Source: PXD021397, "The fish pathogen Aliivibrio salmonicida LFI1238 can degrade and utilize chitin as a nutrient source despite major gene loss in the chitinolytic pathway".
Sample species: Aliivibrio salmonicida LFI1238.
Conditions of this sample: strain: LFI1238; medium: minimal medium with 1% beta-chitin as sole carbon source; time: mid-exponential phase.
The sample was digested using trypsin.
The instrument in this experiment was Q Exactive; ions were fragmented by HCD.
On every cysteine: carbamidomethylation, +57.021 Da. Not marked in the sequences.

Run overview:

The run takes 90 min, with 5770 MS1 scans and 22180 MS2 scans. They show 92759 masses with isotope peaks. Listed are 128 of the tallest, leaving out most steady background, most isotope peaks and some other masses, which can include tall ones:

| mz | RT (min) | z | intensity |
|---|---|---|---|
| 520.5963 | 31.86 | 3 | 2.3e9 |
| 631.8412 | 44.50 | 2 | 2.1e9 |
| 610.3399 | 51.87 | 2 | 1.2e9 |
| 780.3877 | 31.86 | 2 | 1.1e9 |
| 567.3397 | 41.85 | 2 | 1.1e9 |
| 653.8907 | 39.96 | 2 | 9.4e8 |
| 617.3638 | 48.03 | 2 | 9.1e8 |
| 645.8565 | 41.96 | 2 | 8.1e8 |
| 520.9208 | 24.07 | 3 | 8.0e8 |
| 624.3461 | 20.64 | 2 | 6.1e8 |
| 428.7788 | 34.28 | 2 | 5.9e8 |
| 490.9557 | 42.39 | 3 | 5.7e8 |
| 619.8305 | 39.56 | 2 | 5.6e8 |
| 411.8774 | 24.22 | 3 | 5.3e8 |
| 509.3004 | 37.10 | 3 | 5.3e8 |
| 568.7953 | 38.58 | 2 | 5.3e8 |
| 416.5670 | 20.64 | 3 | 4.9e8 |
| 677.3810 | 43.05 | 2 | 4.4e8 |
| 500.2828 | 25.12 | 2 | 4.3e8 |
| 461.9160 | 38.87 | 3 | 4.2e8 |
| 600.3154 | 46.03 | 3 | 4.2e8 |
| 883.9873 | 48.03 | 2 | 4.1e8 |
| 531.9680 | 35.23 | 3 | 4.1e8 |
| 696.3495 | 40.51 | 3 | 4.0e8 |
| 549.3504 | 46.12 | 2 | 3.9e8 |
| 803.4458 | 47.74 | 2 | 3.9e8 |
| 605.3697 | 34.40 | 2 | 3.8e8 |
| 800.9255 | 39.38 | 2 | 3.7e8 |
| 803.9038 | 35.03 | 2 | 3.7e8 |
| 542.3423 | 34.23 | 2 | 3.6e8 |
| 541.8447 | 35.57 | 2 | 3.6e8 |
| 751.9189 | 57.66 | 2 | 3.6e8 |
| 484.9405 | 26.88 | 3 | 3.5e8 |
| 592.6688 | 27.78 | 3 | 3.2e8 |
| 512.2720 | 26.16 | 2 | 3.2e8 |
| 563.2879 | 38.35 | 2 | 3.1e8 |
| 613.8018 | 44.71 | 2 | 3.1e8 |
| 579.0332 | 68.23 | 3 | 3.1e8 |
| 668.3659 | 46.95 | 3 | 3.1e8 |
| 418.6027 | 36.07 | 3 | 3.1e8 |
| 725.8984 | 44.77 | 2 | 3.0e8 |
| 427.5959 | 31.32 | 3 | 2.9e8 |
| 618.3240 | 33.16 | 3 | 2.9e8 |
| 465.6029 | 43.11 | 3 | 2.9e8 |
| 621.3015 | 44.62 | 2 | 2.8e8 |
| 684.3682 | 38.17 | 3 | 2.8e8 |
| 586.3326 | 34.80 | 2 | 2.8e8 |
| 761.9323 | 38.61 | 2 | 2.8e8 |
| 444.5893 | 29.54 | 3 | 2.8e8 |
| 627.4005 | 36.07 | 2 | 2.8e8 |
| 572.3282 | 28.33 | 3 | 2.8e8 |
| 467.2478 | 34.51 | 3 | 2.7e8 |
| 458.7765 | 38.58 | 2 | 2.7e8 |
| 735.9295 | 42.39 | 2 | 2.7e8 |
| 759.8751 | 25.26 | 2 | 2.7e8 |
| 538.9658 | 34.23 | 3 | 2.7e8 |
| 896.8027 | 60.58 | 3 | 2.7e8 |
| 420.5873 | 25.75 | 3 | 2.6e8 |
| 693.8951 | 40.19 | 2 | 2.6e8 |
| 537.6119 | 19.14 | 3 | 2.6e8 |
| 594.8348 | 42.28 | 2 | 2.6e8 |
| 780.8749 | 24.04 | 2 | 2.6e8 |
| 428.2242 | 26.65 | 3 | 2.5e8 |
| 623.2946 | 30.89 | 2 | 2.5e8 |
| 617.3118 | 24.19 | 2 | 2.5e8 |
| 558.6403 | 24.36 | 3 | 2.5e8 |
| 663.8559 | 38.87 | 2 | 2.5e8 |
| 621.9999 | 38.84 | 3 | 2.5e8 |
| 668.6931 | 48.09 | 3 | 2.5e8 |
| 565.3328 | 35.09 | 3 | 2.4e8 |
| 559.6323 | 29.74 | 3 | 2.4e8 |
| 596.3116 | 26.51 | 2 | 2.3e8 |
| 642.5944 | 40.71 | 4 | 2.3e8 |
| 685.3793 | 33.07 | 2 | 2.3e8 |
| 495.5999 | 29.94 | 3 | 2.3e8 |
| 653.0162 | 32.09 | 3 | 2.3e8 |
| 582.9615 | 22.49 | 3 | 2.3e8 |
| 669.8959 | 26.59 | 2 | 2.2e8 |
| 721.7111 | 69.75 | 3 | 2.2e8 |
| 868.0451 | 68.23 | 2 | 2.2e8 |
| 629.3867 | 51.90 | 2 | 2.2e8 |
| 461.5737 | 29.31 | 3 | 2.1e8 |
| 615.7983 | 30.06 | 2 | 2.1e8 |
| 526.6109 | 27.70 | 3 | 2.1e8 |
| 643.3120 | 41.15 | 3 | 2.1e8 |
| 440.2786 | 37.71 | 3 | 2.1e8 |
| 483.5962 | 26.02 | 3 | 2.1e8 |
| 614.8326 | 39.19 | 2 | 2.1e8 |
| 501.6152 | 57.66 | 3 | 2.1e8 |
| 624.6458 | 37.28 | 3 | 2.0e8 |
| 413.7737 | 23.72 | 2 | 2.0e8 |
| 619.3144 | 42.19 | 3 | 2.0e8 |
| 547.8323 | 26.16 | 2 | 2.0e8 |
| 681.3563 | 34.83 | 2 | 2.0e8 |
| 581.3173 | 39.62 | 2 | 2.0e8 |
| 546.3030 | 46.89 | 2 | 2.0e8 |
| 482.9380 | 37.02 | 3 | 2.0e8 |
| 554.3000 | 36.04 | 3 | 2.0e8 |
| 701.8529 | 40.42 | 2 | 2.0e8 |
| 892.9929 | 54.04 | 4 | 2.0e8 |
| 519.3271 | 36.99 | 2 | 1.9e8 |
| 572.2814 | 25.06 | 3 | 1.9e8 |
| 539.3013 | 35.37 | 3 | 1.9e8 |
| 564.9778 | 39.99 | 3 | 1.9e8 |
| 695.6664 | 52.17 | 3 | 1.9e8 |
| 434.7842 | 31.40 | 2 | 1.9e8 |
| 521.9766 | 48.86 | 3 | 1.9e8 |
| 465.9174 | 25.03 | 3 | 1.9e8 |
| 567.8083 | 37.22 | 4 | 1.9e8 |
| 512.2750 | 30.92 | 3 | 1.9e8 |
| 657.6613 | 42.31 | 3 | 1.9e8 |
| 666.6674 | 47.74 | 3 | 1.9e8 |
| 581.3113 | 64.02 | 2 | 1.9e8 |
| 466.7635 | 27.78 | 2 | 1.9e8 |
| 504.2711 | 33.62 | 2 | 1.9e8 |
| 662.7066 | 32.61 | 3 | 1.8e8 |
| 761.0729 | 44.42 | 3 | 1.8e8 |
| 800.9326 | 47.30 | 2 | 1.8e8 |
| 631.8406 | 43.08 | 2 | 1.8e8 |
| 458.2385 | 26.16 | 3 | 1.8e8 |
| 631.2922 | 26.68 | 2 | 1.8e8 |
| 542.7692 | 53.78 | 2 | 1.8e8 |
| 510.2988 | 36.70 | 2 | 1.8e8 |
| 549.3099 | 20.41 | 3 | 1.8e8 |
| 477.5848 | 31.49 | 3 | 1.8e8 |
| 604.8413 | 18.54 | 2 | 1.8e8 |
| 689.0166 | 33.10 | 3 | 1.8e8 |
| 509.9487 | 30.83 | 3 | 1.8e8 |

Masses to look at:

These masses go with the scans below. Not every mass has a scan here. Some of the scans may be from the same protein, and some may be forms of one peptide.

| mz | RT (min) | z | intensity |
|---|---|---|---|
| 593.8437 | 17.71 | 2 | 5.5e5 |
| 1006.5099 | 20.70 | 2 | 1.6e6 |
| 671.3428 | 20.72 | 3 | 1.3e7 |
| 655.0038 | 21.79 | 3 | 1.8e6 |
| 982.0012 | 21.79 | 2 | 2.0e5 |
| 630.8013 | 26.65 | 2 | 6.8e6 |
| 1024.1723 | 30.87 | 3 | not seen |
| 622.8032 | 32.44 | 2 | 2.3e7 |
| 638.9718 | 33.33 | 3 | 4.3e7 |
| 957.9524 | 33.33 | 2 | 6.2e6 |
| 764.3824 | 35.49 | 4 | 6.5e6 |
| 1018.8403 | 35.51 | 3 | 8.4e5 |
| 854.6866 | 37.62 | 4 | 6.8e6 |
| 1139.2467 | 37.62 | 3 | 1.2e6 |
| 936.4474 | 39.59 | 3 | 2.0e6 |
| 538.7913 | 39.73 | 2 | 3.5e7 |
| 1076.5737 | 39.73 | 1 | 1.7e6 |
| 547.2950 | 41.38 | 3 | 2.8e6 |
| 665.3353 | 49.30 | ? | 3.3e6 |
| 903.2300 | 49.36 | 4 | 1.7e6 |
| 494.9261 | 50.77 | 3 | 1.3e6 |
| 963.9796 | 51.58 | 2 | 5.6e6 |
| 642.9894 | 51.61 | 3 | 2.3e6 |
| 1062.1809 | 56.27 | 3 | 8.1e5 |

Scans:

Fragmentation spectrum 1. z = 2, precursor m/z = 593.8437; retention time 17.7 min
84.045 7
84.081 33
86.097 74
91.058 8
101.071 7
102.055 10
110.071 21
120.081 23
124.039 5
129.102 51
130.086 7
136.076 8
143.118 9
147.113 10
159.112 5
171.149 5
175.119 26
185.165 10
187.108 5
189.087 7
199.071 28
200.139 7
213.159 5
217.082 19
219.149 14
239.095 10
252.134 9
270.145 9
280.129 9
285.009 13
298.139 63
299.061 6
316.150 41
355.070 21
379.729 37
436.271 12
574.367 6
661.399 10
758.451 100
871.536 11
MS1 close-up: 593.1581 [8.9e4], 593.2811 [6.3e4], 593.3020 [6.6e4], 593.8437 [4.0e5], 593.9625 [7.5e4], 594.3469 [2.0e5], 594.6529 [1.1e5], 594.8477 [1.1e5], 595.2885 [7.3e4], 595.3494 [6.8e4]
Potential peptides: {"ESVLPSAVTKR": 0.99}
Marked peaks:
m/z 175.119: y1
m/z 574.367: y5
m/z 661.399: y6
m/z 758.451: y7
m/z 379.729: y7++
m/z 871.536: y8
m/z 436.271: y8++
m/z 217.082: b2
m/z 316.150: b3
m/z 199.071: b2-H2O
m/z 298.139: b3-H2O
m/z 102.055: a1
m/z 189.087: a2
m/z 159.112: int(SV-CO)
m/z 185.165: int(VL-CO)
m/z 187.108: int(SV)
m/z 213.159: int(VL)
m/z 84.045: imm(E-H2O)
m/z 84.081: imm(K-NH3)
m/z 86.097: imm(L/I)

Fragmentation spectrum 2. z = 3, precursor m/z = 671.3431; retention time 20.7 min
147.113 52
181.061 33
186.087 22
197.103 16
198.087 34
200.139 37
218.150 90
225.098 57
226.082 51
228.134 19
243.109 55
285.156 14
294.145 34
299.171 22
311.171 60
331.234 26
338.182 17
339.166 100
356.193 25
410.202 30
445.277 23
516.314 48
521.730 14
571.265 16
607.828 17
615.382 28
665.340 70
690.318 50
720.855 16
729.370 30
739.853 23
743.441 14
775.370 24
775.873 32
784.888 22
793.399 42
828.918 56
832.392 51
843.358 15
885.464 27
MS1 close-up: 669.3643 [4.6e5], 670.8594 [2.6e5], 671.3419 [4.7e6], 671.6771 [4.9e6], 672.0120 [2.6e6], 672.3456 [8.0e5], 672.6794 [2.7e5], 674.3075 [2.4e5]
Potential peptides: {"QNLAQQDRDAEQVANIAK": 0.99}
Marked peaks:
m/z 147.113: y1
m/z 218.150: y2
m/z 331.234: y3
m/z 445.277: y4
m/z 516.314: y5
m/z 615.382: y6
m/z 743.441: y7
m/z 607.828: y11++
m/z 665.340: y12++
m/z 729.370: y13++
m/z 793.399: y14++
m/z 828.918: y15++
m/z 885.464: y16++
m/z 243.109: b2
m/z 356.193: b3
m/z 200.139: y2-H2O
m/z 720.855: y13-NH3++
m/z 784.888: y14-NH3++
m/z 225.098: b2-H2O
m/z 226.082: b2-NH3
m/z 338.182: b3-H2O
m/z 339.166: b3-NH3
m/z 410.202: b4-NH3
m/z 690.318: b12-H2O++
m/z 739.853: b13-H2O++
m/z 775.370: b14-H2O++
m/z 832.392: b15-H2O++
m/z 186.087: int(AN)
m/z 228.134: int(NL)
m/z 285.156: int(VAN)
m/z 299.171: int(NLA)
m/z 775.873: b14-H2O++ isotope

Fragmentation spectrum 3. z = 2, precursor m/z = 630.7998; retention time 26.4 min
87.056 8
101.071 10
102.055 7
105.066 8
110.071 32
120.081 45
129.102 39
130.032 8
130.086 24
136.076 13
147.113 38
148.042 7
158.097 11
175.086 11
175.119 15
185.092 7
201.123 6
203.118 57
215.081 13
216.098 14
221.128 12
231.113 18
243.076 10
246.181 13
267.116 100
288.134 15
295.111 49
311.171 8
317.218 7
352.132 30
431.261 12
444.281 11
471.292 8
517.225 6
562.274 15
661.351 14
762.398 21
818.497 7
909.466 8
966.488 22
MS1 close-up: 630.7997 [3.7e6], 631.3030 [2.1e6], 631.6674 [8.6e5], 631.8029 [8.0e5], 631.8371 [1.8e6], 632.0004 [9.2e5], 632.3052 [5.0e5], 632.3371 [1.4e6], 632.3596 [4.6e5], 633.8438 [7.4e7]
Potential peptides: {"M(ox)FGFTTENAVK": 0.99}
Marked peaks:
m/z 147.113: y1
m/z 246.181: y2
m/z 317.218: y3
m/z 431.261: y4
m/z 661.351: y6
m/z 762.398: y7
m/z 909.466: y8
m/z 966.488: y9
m/z 295.111: b2
m/z 352.132: b3
m/z 129.102: y1-H2O
m/z 130.086: y1-NH3
m/z 231.113: b2-CH4SO
m/z 288.134: b3-CH4SO
m/z 267.116: a2
m/z 87.056: imm(N)
m/z 102.055: imm(E)
m/z 120.081: imm(F)

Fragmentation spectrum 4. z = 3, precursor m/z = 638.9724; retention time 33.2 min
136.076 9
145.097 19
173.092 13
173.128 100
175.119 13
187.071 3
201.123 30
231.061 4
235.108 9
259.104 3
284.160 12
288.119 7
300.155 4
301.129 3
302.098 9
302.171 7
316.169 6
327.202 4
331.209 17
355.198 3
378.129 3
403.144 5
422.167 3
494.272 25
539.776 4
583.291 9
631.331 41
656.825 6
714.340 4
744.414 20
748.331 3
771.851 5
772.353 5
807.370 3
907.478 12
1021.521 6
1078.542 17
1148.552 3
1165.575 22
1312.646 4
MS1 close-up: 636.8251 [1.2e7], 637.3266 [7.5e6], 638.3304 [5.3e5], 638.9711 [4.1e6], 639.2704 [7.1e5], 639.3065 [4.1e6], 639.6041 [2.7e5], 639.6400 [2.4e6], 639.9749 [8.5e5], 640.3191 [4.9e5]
Potential peptides: {"SLTADDFSGNYIHYGVR": 0.99}
Marked peaks:
m/z 175.119: y1
m/z 331.209: y3
m/z 494.272: y4
m/z 631.331: y5
m/z 316.169: y5++
m/z 744.414: y6
m/z 907.478: y7
m/z 1021.521: y8
m/z 1078.542: y9
m/z 539.776: y9++
m/z 1165.575: y10
m/z 583.291: y10++
m/z 1312.646: y11
m/z 656.825: y11++
m/z 714.340: y12++
m/z 771.851: y13++
m/z 807.370: y14++
m/z 201.123: b2
m/z 302.171: b3
m/z 1148.552: y10-NH3
m/z 284.160: b3-H2O
m/z 355.198: b4-H2O
m/z 173.128: a2
m/z 145.097: int(TA-CO)
m/z 173.092: int(TA)
m/z 187.071: int(AD)
m/z 231.061: int(DD)
m/z 235.108: int(FS)
m/z 259.104: int(SGN)
m/z 288.119: int(TAD)
m/z 301.129: int(HY)
m/z 302.098: int(ADD)
m/z 378.129: int(DDF)
m/z 403.144: int(TADD)
m/z 422.167: int(SGNY)
m/z 136.076: imm(Y)
m/z 772.353: y13++ isotope

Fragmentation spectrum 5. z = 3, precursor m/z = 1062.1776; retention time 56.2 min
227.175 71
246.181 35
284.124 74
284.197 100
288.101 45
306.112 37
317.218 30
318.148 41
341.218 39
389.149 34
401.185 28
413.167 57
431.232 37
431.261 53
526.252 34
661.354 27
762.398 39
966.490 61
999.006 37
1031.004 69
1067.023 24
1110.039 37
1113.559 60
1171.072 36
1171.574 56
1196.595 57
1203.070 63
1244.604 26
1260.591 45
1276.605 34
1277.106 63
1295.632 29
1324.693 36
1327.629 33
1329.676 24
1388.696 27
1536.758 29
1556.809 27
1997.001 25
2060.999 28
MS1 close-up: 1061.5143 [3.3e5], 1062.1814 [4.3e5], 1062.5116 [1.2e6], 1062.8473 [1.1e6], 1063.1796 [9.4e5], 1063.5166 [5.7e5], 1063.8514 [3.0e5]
Against scan 3, the neutral mass is about 1923.93 Da heavier. Shared peaks include scan 3's y2, y3, y4, y6, y7 and y9.
Potential peptides: {"IIGM(ox)TTFGESAPADELFKM(ox)FGFTTENAVK": 0.99}
Marked peaks:
m/z 246.181: y2
m/z 317.218: y3
m/z 431.261: y4
m/z 661.354: y6
m/z 762.398: y7
m/z 966.490: y9
m/z 1113.559: y10
m/z 1260.591: y11
m/z 1388.696: y12
m/z 2060.999: y18
m/z 1031.004: y18++
m/z 1203.070: y22++
m/z 1276.605: y23++
m/z 227.175: b2
m/z 284.197: b3
m/z 431.232: b4
m/z 1196.595: y11-CH4SO
m/z 1324.693: y12-CH4SO
m/z 1997.001: y18-CH4SO
m/z 999.006: y18-CH4SO++
m/z 1171.072: y22-CH4SO++
m/z 1244.604: y23-CH4SO++
m/z 284.124: int(PAD)
m/z 288.101: int(GM(ox)T-H2O)
m/z 306.112: int(GM(ox)T)
m/z 318.148: int(IGM(ox))
m/z 413.167: int(PADE)
m/z 526.252: int(PADEL)
m/z 1171.574: y22-CH4SO++ isotope
m/z 1277.106: y23++ isotope

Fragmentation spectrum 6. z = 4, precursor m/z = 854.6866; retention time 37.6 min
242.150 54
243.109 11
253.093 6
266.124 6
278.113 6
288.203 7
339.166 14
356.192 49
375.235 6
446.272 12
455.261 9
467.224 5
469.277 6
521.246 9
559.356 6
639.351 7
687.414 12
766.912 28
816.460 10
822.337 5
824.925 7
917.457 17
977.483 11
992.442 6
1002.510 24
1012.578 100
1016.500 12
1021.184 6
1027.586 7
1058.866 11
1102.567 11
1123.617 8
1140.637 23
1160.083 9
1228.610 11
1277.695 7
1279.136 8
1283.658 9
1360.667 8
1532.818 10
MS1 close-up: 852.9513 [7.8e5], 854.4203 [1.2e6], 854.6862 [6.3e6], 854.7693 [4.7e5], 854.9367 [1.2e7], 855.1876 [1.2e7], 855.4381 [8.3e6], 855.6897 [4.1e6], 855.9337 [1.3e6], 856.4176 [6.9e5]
Potential peptides: {"IQNIQVYTHDSIGLGEDGPTHQPVEQIASLR": 0.99}
Marked peaks:
m/z 288.203: y2
m/z 375.235: y3
m/z 446.272: y4
m/z 559.356: y5
m/z 687.414: y6
m/z 816.460: y7
m/z 1012.578: y9
m/z 1140.637: y10
m/z 1277.695: y11
m/z 639.351: y11++
m/z 1532.818: y14
m/z 766.912: y14++
m/z 917.457: y17++
m/z 1002.510: y19++
m/z 1102.567: y21++
m/z 1160.083: y22++
m/z 1228.610: y23++
m/z 1279.136: y24++
m/z 1360.667: y25++
m/z 1058.866: y29+++
m/z 242.150: b2
m/z 356.192: b3
m/z 469.277: b4
m/z 1123.617: y10-NH3
m/z 339.166: b3-NH3
m/z 243.109: int(QN)
m/z 253.093: int(HD)
m/z 266.124: int(HQ)
m/z 455.261: int(NIQV)

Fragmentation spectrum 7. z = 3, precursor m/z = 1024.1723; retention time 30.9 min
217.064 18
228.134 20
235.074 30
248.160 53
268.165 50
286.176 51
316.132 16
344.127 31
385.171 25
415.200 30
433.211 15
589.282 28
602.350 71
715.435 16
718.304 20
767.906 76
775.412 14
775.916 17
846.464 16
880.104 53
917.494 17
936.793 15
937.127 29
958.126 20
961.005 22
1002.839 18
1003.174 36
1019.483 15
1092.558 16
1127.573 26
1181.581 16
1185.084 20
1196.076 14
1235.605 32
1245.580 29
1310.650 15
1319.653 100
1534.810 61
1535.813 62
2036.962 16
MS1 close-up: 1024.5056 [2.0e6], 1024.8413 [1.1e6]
Potential peptides: {"VVSM(ox)PATDAFDKQDEAYRESVLPSAVTK": 0.90}
Marked peaks:
m/z 248.160: y2
m/z 602.350: y6
m/z 715.435: y7
m/z 775.412: y14++
m/z 961.005: y17++
m/z 1127.573: y20++
m/z 1185.084: y21++
m/z 1235.605: y22++
m/z 1319.653: y24++
m/z 958.126: y26+++
m/z 286.176: b3
m/z 433.211: b4
m/z 1310.650: y24-H2O++
m/z 268.165: b3-H2O
m/z 415.200: b4-H2O
m/z 1002.839: p-CH4SO+++
m/z 217.064: int(SM(ox)-H2O)
m/z 235.074: int(SM(ox))
m/z 316.132: int(M(ox)PA)
m/z 385.171: int(PATD)
m/z 775.916: y14++ isotope
m/z 1003.174: p-CH4SO+++ isotope

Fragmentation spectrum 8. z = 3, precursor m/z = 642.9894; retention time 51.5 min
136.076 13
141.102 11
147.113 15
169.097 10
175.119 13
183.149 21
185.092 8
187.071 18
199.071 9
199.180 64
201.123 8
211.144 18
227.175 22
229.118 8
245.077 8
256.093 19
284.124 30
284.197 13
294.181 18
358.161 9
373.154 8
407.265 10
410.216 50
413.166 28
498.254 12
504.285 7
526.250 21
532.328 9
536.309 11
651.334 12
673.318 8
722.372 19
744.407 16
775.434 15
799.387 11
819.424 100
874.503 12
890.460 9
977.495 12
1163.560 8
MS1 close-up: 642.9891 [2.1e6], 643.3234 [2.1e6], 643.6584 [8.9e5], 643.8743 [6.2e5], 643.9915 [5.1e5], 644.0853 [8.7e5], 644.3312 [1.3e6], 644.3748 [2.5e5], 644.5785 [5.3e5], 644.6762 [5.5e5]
Potential peptides: {"IIGMTTFGESAPADELFK": 0.99}
Marked peaks:
m/z 147.113: y1
m/z 294.181: y2
m/z 407.265: y3
m/z 536.309: y4
m/z 651.334: y5
m/z 722.372: y6
m/z 819.424: y7
m/z 410.216: y7++
m/z 890.460: y8
m/z 977.495: y9
m/z 1163.560: y11
m/z 227.175: b2
m/z 284.197: b3
m/z 199.180: a2
m/z 141.102: int(AP-CO)
m/z 169.097: int(AP)
m/z 187.071: int(GE)
m/z 245.077: int(DE)
m/z 284.124: int(PAD)
m/z 358.161: int(DEL)
m/z 413.166: int(PADE)
m/z 526.250: int(PADEL)
m/z 673.318: int(PADELF)

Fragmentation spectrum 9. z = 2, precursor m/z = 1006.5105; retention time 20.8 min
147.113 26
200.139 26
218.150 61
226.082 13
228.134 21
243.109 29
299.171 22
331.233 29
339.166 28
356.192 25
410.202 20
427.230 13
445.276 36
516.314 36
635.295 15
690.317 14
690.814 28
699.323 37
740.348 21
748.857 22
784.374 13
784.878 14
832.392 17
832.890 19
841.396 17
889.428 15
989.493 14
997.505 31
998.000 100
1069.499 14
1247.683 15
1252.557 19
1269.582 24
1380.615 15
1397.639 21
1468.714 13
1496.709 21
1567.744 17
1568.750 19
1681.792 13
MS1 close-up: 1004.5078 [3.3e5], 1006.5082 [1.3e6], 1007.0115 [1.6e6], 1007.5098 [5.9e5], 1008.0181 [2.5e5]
Same neutral mass as scan 2, at another charge and at about the same time. Shared peaks include that scan's b2, b3, y1, y2, y3, y4 and y5.
Potential peptides: {"QNLAQQDRDAEQVANIAK": 0.99}
Marked peaks:
m/z 147.113: y1
m/z 218.150: y2
m/z 331.233: y3
m/z 445.276: y4
m/z 516.314: y5
m/z 243.109: b2
m/z 356.192: b3
m/z 427.230: b4
m/z 1069.499: b9
m/z 1269.582: b11
m/z 635.295: b11++
m/z 1397.639: b12
m/z 699.323: b12++
m/z 1496.709: b13
m/z 748.857: b13++
m/z 1567.744: b14
m/z 784.374: b14++
m/z 1681.792: b15
m/z 841.396: b15++
m/z 200.139: y2-H2O
m/z 226.082: b2-NH3
m/z 339.166: b3-NH3
m/z 410.202: b4-NH3
m/z 1252.557: b11-NH3
m/z 1380.615: b12-NH3
m/z 690.317: b12-H2O++
m/z 690.814: b12-NH3++
m/z 740.348: b13-NH3++
m/z 832.392: b15-H2O++
m/z 832.890: b15-NH3++
m/z 889.428: b16-NH3++
m/z 1468.714: a13
m/z 997.505: p-H2O++
m/z 998.000: p-NH3++
m/z 228.134: int(NL)
m/z 299.171: int(NLA)
m/z 784.878: b14++ isotope
m/z 1568.750: b14 isotope

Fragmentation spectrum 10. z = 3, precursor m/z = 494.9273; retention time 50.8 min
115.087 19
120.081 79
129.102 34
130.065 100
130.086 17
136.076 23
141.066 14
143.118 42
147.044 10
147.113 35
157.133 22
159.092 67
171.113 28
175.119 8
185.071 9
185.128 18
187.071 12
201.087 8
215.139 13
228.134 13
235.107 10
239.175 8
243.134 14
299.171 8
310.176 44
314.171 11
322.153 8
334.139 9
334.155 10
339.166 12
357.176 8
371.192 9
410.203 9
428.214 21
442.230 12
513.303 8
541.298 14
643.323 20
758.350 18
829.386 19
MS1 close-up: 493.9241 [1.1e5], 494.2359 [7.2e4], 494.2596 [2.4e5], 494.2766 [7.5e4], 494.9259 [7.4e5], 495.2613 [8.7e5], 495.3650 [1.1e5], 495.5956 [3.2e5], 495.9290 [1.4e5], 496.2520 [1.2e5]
Potential peptides: {"VAIEAGIADFWYK": 0.99}
Marked peaks:
m/z 147.113: y1
m/z 310.176: y2
m/z 643.323: y4
m/z 758.350: y5
m/z 829.386: y6
m/z 171.113: b2
m/z 541.298: b6
m/z 129.102: y1-H2O
m/z 130.086: y1-NH3
m/z 143.118: a2
m/z 513.303: a6
m/z 157.133: int(AI-CO)
m/z 185.128: int(AI)
m/z 187.071: int(AD)
m/z 201.087: int(EA)
m/z 215.139: int(IE-CO)
m/z 243.134: int(IE)
m/z 314.171: int(AIE)
m/z 334.139: int(ADF)
m/z 334.155: int(FW)
m/z 357.176: int(GIAD)
m/z 371.192: int(IEAG)
m/z 120.081: imm(F)
m/z 136.076: imm(Y)
m/z 159.092: imm(W)

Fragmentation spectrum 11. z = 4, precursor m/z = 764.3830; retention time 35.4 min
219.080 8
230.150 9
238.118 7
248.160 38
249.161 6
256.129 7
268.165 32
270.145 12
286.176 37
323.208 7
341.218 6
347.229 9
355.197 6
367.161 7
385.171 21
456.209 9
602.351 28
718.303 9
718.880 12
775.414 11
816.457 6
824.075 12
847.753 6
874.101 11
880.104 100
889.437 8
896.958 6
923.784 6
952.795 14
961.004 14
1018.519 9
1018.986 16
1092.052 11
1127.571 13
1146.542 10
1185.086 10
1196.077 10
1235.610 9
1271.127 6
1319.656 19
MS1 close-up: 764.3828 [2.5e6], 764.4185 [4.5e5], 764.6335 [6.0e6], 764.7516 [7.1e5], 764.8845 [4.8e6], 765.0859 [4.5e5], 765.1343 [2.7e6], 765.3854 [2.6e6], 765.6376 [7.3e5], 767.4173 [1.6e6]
Relative to scan 7, the neutral mass is about 15.99 Da lighter. The peaks in common include scan 7's y2, y6, y14++, y17++, y20++, y21++, y22++ and y24++. Moved by the same mass, divided by the ion's charge: scan 7's y26+++ to 952.795.
Potential peptides: {"VVSMPATDAFDKQDEAYRESVLPSAVTK": 0.99}
Marked peaks:
m/z 248.160: y2
m/z 347.229: y3
m/z 602.351: y6
m/z 775.414: y14++
m/z 896.958: y16++
m/z 961.004: y17++
m/z 1018.519: y18++
m/z 1092.052: y19++
m/z 1127.571: y20++
m/z 1185.086: y21++
m/z 1235.610: y22++
m/z 824.075: y22+++
m/z 1271.127: y23++
m/z 847.753: y23+++
m/z 1319.656: y24++
m/z 880.104: y24+++
m/z 923.784: y25+++
m/z 952.795: y26+++
m/z 286.176: b3
m/z 230.150: y2-H2O
m/z 268.165: b3-H2O
m/z 219.080: int(SM)
m/z 238.118: int(PSA-H2O)
m/z 256.129: int(PSA)
m/z 270.145: int(PAT)
m/z 355.197: int(PSAV)
m/z 385.171: int(PATD)
m/z 456.209: int(PATDA)

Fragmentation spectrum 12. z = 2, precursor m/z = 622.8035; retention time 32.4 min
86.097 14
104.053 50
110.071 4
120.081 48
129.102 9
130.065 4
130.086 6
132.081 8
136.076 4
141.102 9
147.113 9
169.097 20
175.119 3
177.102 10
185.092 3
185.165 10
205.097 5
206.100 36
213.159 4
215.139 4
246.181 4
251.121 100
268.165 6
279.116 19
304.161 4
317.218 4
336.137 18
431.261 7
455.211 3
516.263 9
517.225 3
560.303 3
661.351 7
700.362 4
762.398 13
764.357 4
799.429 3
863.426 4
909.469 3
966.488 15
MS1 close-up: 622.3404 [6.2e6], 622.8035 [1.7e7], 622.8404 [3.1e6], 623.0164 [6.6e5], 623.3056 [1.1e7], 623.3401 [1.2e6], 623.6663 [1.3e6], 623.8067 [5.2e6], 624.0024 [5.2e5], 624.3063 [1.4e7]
Against scan 3, this peptide measures about 15.99 Da lighter. Shared peaks include scan 3's y1, y2, y3, y4, y6, y7, y8 and y9. Moved by the same mass: scan 3's b2 to 279.116, b3 to 336.137.
Potential peptides: {"MFGFTTENAVK": 0.99}
Marked peaks:
m/z 147.113: y1
m/z 246.181: y2
m/z 317.218: y3
m/z 431.261: y4
m/z 560.303: y5
m/z 661.351: y6
m/z 762.398: y7
m/z 909.469: y8
m/z 966.488: y9
m/z 279.116: b2
m/z 336.137: b3
m/z 129.102: y1-H2O
m/z 130.086: y1-NH3
m/z 251.121: a2
m/z 177.102: int(FG-CO)
m/z 205.097: int(FG)
m/z 104.053: imm(M)
m/z 120.081: imm(F)

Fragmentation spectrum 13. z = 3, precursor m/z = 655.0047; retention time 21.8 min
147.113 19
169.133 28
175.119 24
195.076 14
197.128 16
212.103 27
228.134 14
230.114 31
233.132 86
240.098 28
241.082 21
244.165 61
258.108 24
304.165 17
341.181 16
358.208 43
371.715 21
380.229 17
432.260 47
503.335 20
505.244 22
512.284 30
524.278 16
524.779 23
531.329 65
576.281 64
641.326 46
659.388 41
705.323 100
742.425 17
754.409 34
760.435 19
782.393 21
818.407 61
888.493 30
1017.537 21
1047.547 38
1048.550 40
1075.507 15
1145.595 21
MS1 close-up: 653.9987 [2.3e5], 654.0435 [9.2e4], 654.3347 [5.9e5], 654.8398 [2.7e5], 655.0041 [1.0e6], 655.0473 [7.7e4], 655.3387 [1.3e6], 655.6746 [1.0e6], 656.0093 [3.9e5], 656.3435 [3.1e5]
Potential peptides: {"KGFVVQTQEQLEAM(ox)NPK": 0.99}
Marked peaks:
m/z 147.113: y1
m/z 244.165: y2
m/z 358.208: y3
m/z 505.244: y4
m/z 576.281: y5
m/z 705.323: y6
m/z 818.407: y7
m/z 1075.507: y9
m/z 432.260: b4
m/z 531.329: b5
m/z 659.388: b6
m/z 760.435: b7
m/z 888.493: b8
m/z 1017.537: b9
m/z 1145.595: b10
m/z 341.181: y3-NH3
m/z 512.284: y5-CH4SO
m/z 641.326: y6-CH4SO
m/z 754.409: y7-CH4SO
m/z 742.425: b7-H2O
m/z 371.715: b7-H2O++
m/z 503.335: a5
m/z 212.103: int(NP)
m/z 228.134: int(VQ)
m/z 230.114: int(QT)
m/z 240.098: int(QE-H2O)
m/z 258.108: int(QE)
m/z 304.165: int(GFV)

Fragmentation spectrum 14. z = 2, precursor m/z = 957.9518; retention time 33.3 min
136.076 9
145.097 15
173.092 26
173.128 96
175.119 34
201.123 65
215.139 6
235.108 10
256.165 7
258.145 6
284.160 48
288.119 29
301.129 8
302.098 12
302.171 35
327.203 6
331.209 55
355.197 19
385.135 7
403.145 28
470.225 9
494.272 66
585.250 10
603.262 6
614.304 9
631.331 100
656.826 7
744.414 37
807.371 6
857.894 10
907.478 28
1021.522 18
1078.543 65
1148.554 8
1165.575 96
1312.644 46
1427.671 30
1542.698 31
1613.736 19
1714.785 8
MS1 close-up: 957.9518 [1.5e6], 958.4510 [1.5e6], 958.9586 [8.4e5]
Same neutral mass as scan 4, in a different charge state and at about the same time. Recurring here: that scan's y6, y7, y8, y9, y10, y11, y11++ and y14++.
Potential peptides: {"SLTADDFSGNYIHYGVR": 0.99}
Marked peaks:
m/z 175.119: y1
m/z 331.209: y3
m/z 494.272: y4
m/z 631.331: y5
m/z 744.414: y6
m/z 907.478: y7
m/z 1021.522: y8
m/z 1078.543: y9
m/z 1165.575: y10
m/z 1312.644: y11
m/z 656.826: y11++
m/z 1427.671: y12
m/z 1542.698: y13
m/z 1613.736: y14
m/z 807.371: y14++
m/z 1714.785: y15
m/z 857.894: y15++
m/z 201.123: b2
m/z 302.171: b3
m/z 603.262: b6
m/z 614.304: y5-NH3
m/z 1148.554: y10-NH3
m/z 284.160: b3-H2O
m/z 355.197: b4-H2O
m/z 470.225: b5-H2O
m/z 585.250: b6-H2O
m/z 173.128: a2
m/z 145.097: int(TA-CO)
m/z 173.092: int(TA)
m/z 215.139: int(LT)
m/z 235.108: int(FS)
m/z 288.119: int(TAD)
m/z 301.129: int(HY)
m/z 302.098: int(ADD)
m/z 403.145: int(TADD)
m/z 136.076: imm(Y)

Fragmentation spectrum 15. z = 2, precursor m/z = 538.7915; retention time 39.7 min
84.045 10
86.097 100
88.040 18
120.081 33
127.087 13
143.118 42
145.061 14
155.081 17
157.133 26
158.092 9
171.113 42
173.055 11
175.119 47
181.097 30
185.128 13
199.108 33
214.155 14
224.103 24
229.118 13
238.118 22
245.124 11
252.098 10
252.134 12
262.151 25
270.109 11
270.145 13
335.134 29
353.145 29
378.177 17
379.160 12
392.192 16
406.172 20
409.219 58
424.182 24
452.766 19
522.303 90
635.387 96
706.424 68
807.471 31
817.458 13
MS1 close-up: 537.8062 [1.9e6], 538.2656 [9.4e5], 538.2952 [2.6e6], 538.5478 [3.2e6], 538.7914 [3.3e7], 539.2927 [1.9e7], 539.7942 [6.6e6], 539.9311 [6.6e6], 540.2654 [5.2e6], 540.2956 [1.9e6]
Potential peptides: {"DGPTALIFSR": 0.99}
Marked peaks:
m/z 175.119: y1
m/z 262.151: y2
m/z 409.219: y3
m/z 522.303: y4
m/z 635.387: y5
m/z 706.424: y6
m/z 807.471: y7
m/z 452.766: y8++
m/z 173.055: b2
m/z 270.109: b3
m/z 158.092: y1-NH3
m/z 245.124: y2-NH3
m/z 392.192: y3-NH3
m/z 252.098: b3-H2O
m/z 353.145: b4-H2O
m/z 424.182: b5-H2O
m/z 88.040: a1
m/z 145.061: a2
m/z 127.087: int(GP-CO)
m/z 155.081: int(GP)
m/z 157.133: int(AL-CO)
m/z 171.113: int(PT-CO)
m/z 181.097: int(PT-H2O)
m/z 185.128: int(AL)
m/z 199.108: int(PT)
m/z 252.134: int(PTA-H2O)
m/z 270.145: int(PTA)
m/z 86.097: imm(L/I)
m/z 120.081: imm(F)

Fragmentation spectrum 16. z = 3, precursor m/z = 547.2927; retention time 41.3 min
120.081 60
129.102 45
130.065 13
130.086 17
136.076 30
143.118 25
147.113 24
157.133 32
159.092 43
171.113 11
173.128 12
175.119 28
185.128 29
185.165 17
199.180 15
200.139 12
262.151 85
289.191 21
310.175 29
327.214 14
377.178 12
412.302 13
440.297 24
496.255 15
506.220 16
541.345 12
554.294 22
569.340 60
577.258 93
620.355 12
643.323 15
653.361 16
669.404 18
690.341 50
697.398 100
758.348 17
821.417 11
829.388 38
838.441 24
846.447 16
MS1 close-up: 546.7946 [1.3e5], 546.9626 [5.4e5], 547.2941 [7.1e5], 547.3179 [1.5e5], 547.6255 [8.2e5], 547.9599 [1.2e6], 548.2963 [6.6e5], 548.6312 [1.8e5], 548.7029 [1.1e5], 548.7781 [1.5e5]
Potential peptides: {"RVAIEAGIADFWYK via the M+1 peak": 0.99}
Marked peaks:
m/z 147.113: y1
m/z 310.175: y2
m/z 496.255: y3
m/z 643.323: y4
m/z 758.348: y5
m/z 829.388: y6
m/z 327.214: b3
m/z 440.297: b4
m/z 569.340: b5
m/z 697.398: b7
m/z 129.102: y1-H2O
m/z 130.086: y1-NH3
m/z 120.081: b2-NH3++
m/z 412.302: a4
m/z 541.345: a5
m/z 669.404: a7
m/z 143.118: int(VA-CO)
m/z 157.133: int(AI-CO)
m/z 171.113: int(VA)
m/z 185.128: int(AI)
m/z 136.076: imm(Y)
m/z 159.092: imm(W)

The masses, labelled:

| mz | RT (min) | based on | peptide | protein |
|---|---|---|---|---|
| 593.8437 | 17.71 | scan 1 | ESVLPSAVTKR | tktA |
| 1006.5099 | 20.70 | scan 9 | QNLAQQDRDAEQVANIAK | tktA |
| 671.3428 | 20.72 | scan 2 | QNLAQQDRDAEQVANIAK | tktA |
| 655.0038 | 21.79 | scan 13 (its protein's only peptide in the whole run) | KGFVVQTQEQLEAM(ox)NPK | Lipoprotein (B6EKF1) (rests on one peptide) |
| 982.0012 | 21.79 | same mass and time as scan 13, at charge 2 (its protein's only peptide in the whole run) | KGFVVQTQEQLEAM(ox)NPK | Lipoprotein (B6EKF1) (rests on one peptide) |
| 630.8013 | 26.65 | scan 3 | M(ox)FGFTTENAVK | tktA |
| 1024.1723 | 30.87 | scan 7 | VVSM(ox)PATDAFDKQDEAYRESVLPSAVTK | tktA |
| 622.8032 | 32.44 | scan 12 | MFGFTTENAVK | tktA |
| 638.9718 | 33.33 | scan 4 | SLTADDFSGNYIHYGVR | tktA |
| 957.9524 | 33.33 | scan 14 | SLTADDFSGNYIHYGVR | tktA |
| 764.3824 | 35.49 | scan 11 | VVSMPATDAFDKQDEAYRESVLPSAVTK | tktA |
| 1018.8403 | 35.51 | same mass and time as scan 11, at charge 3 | VVSMPATDAFDKQDEAYRESVLPSAVTK | tktA |
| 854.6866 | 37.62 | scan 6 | IQNIQVYTHDSIGLGEDGPTHQPVEQIASLR | tktA |
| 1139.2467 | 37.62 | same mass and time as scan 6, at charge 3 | IQNIQVYTHDSIGLGEDGPTHQPVEQIASLR | tktA |
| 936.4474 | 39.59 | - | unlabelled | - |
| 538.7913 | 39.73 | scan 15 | DGPTALIFSR | tktA |
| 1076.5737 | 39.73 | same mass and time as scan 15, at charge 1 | DGPTALIFSR | tktA |
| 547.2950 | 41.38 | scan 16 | RVAIEAGIADFWYK via the M+1 peak | tktA |
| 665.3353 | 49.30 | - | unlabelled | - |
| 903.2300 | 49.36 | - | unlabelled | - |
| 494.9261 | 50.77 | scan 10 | VAIEAGIADFWYK | tktA |
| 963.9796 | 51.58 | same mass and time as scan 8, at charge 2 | IIGMTTFGESAPADELFK | tktA |
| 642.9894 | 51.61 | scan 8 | IIGMTTFGESAPADELFK | tktA |
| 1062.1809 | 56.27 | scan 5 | IIGM(ox)TTFGESAPADELFKM(ox)FGFTTENAVK | tktA |

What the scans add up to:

- Scans 1, 2, 3, 4, 5, 6, 7, 8, 9, 10, 11, 12, 14, 15 and 16: 11 peptides of Transketolase (tktA, B6EMW0). These scans cover residues 395-411, 454-484, 512-539, 581-622 and 630-658 of its 665 residues.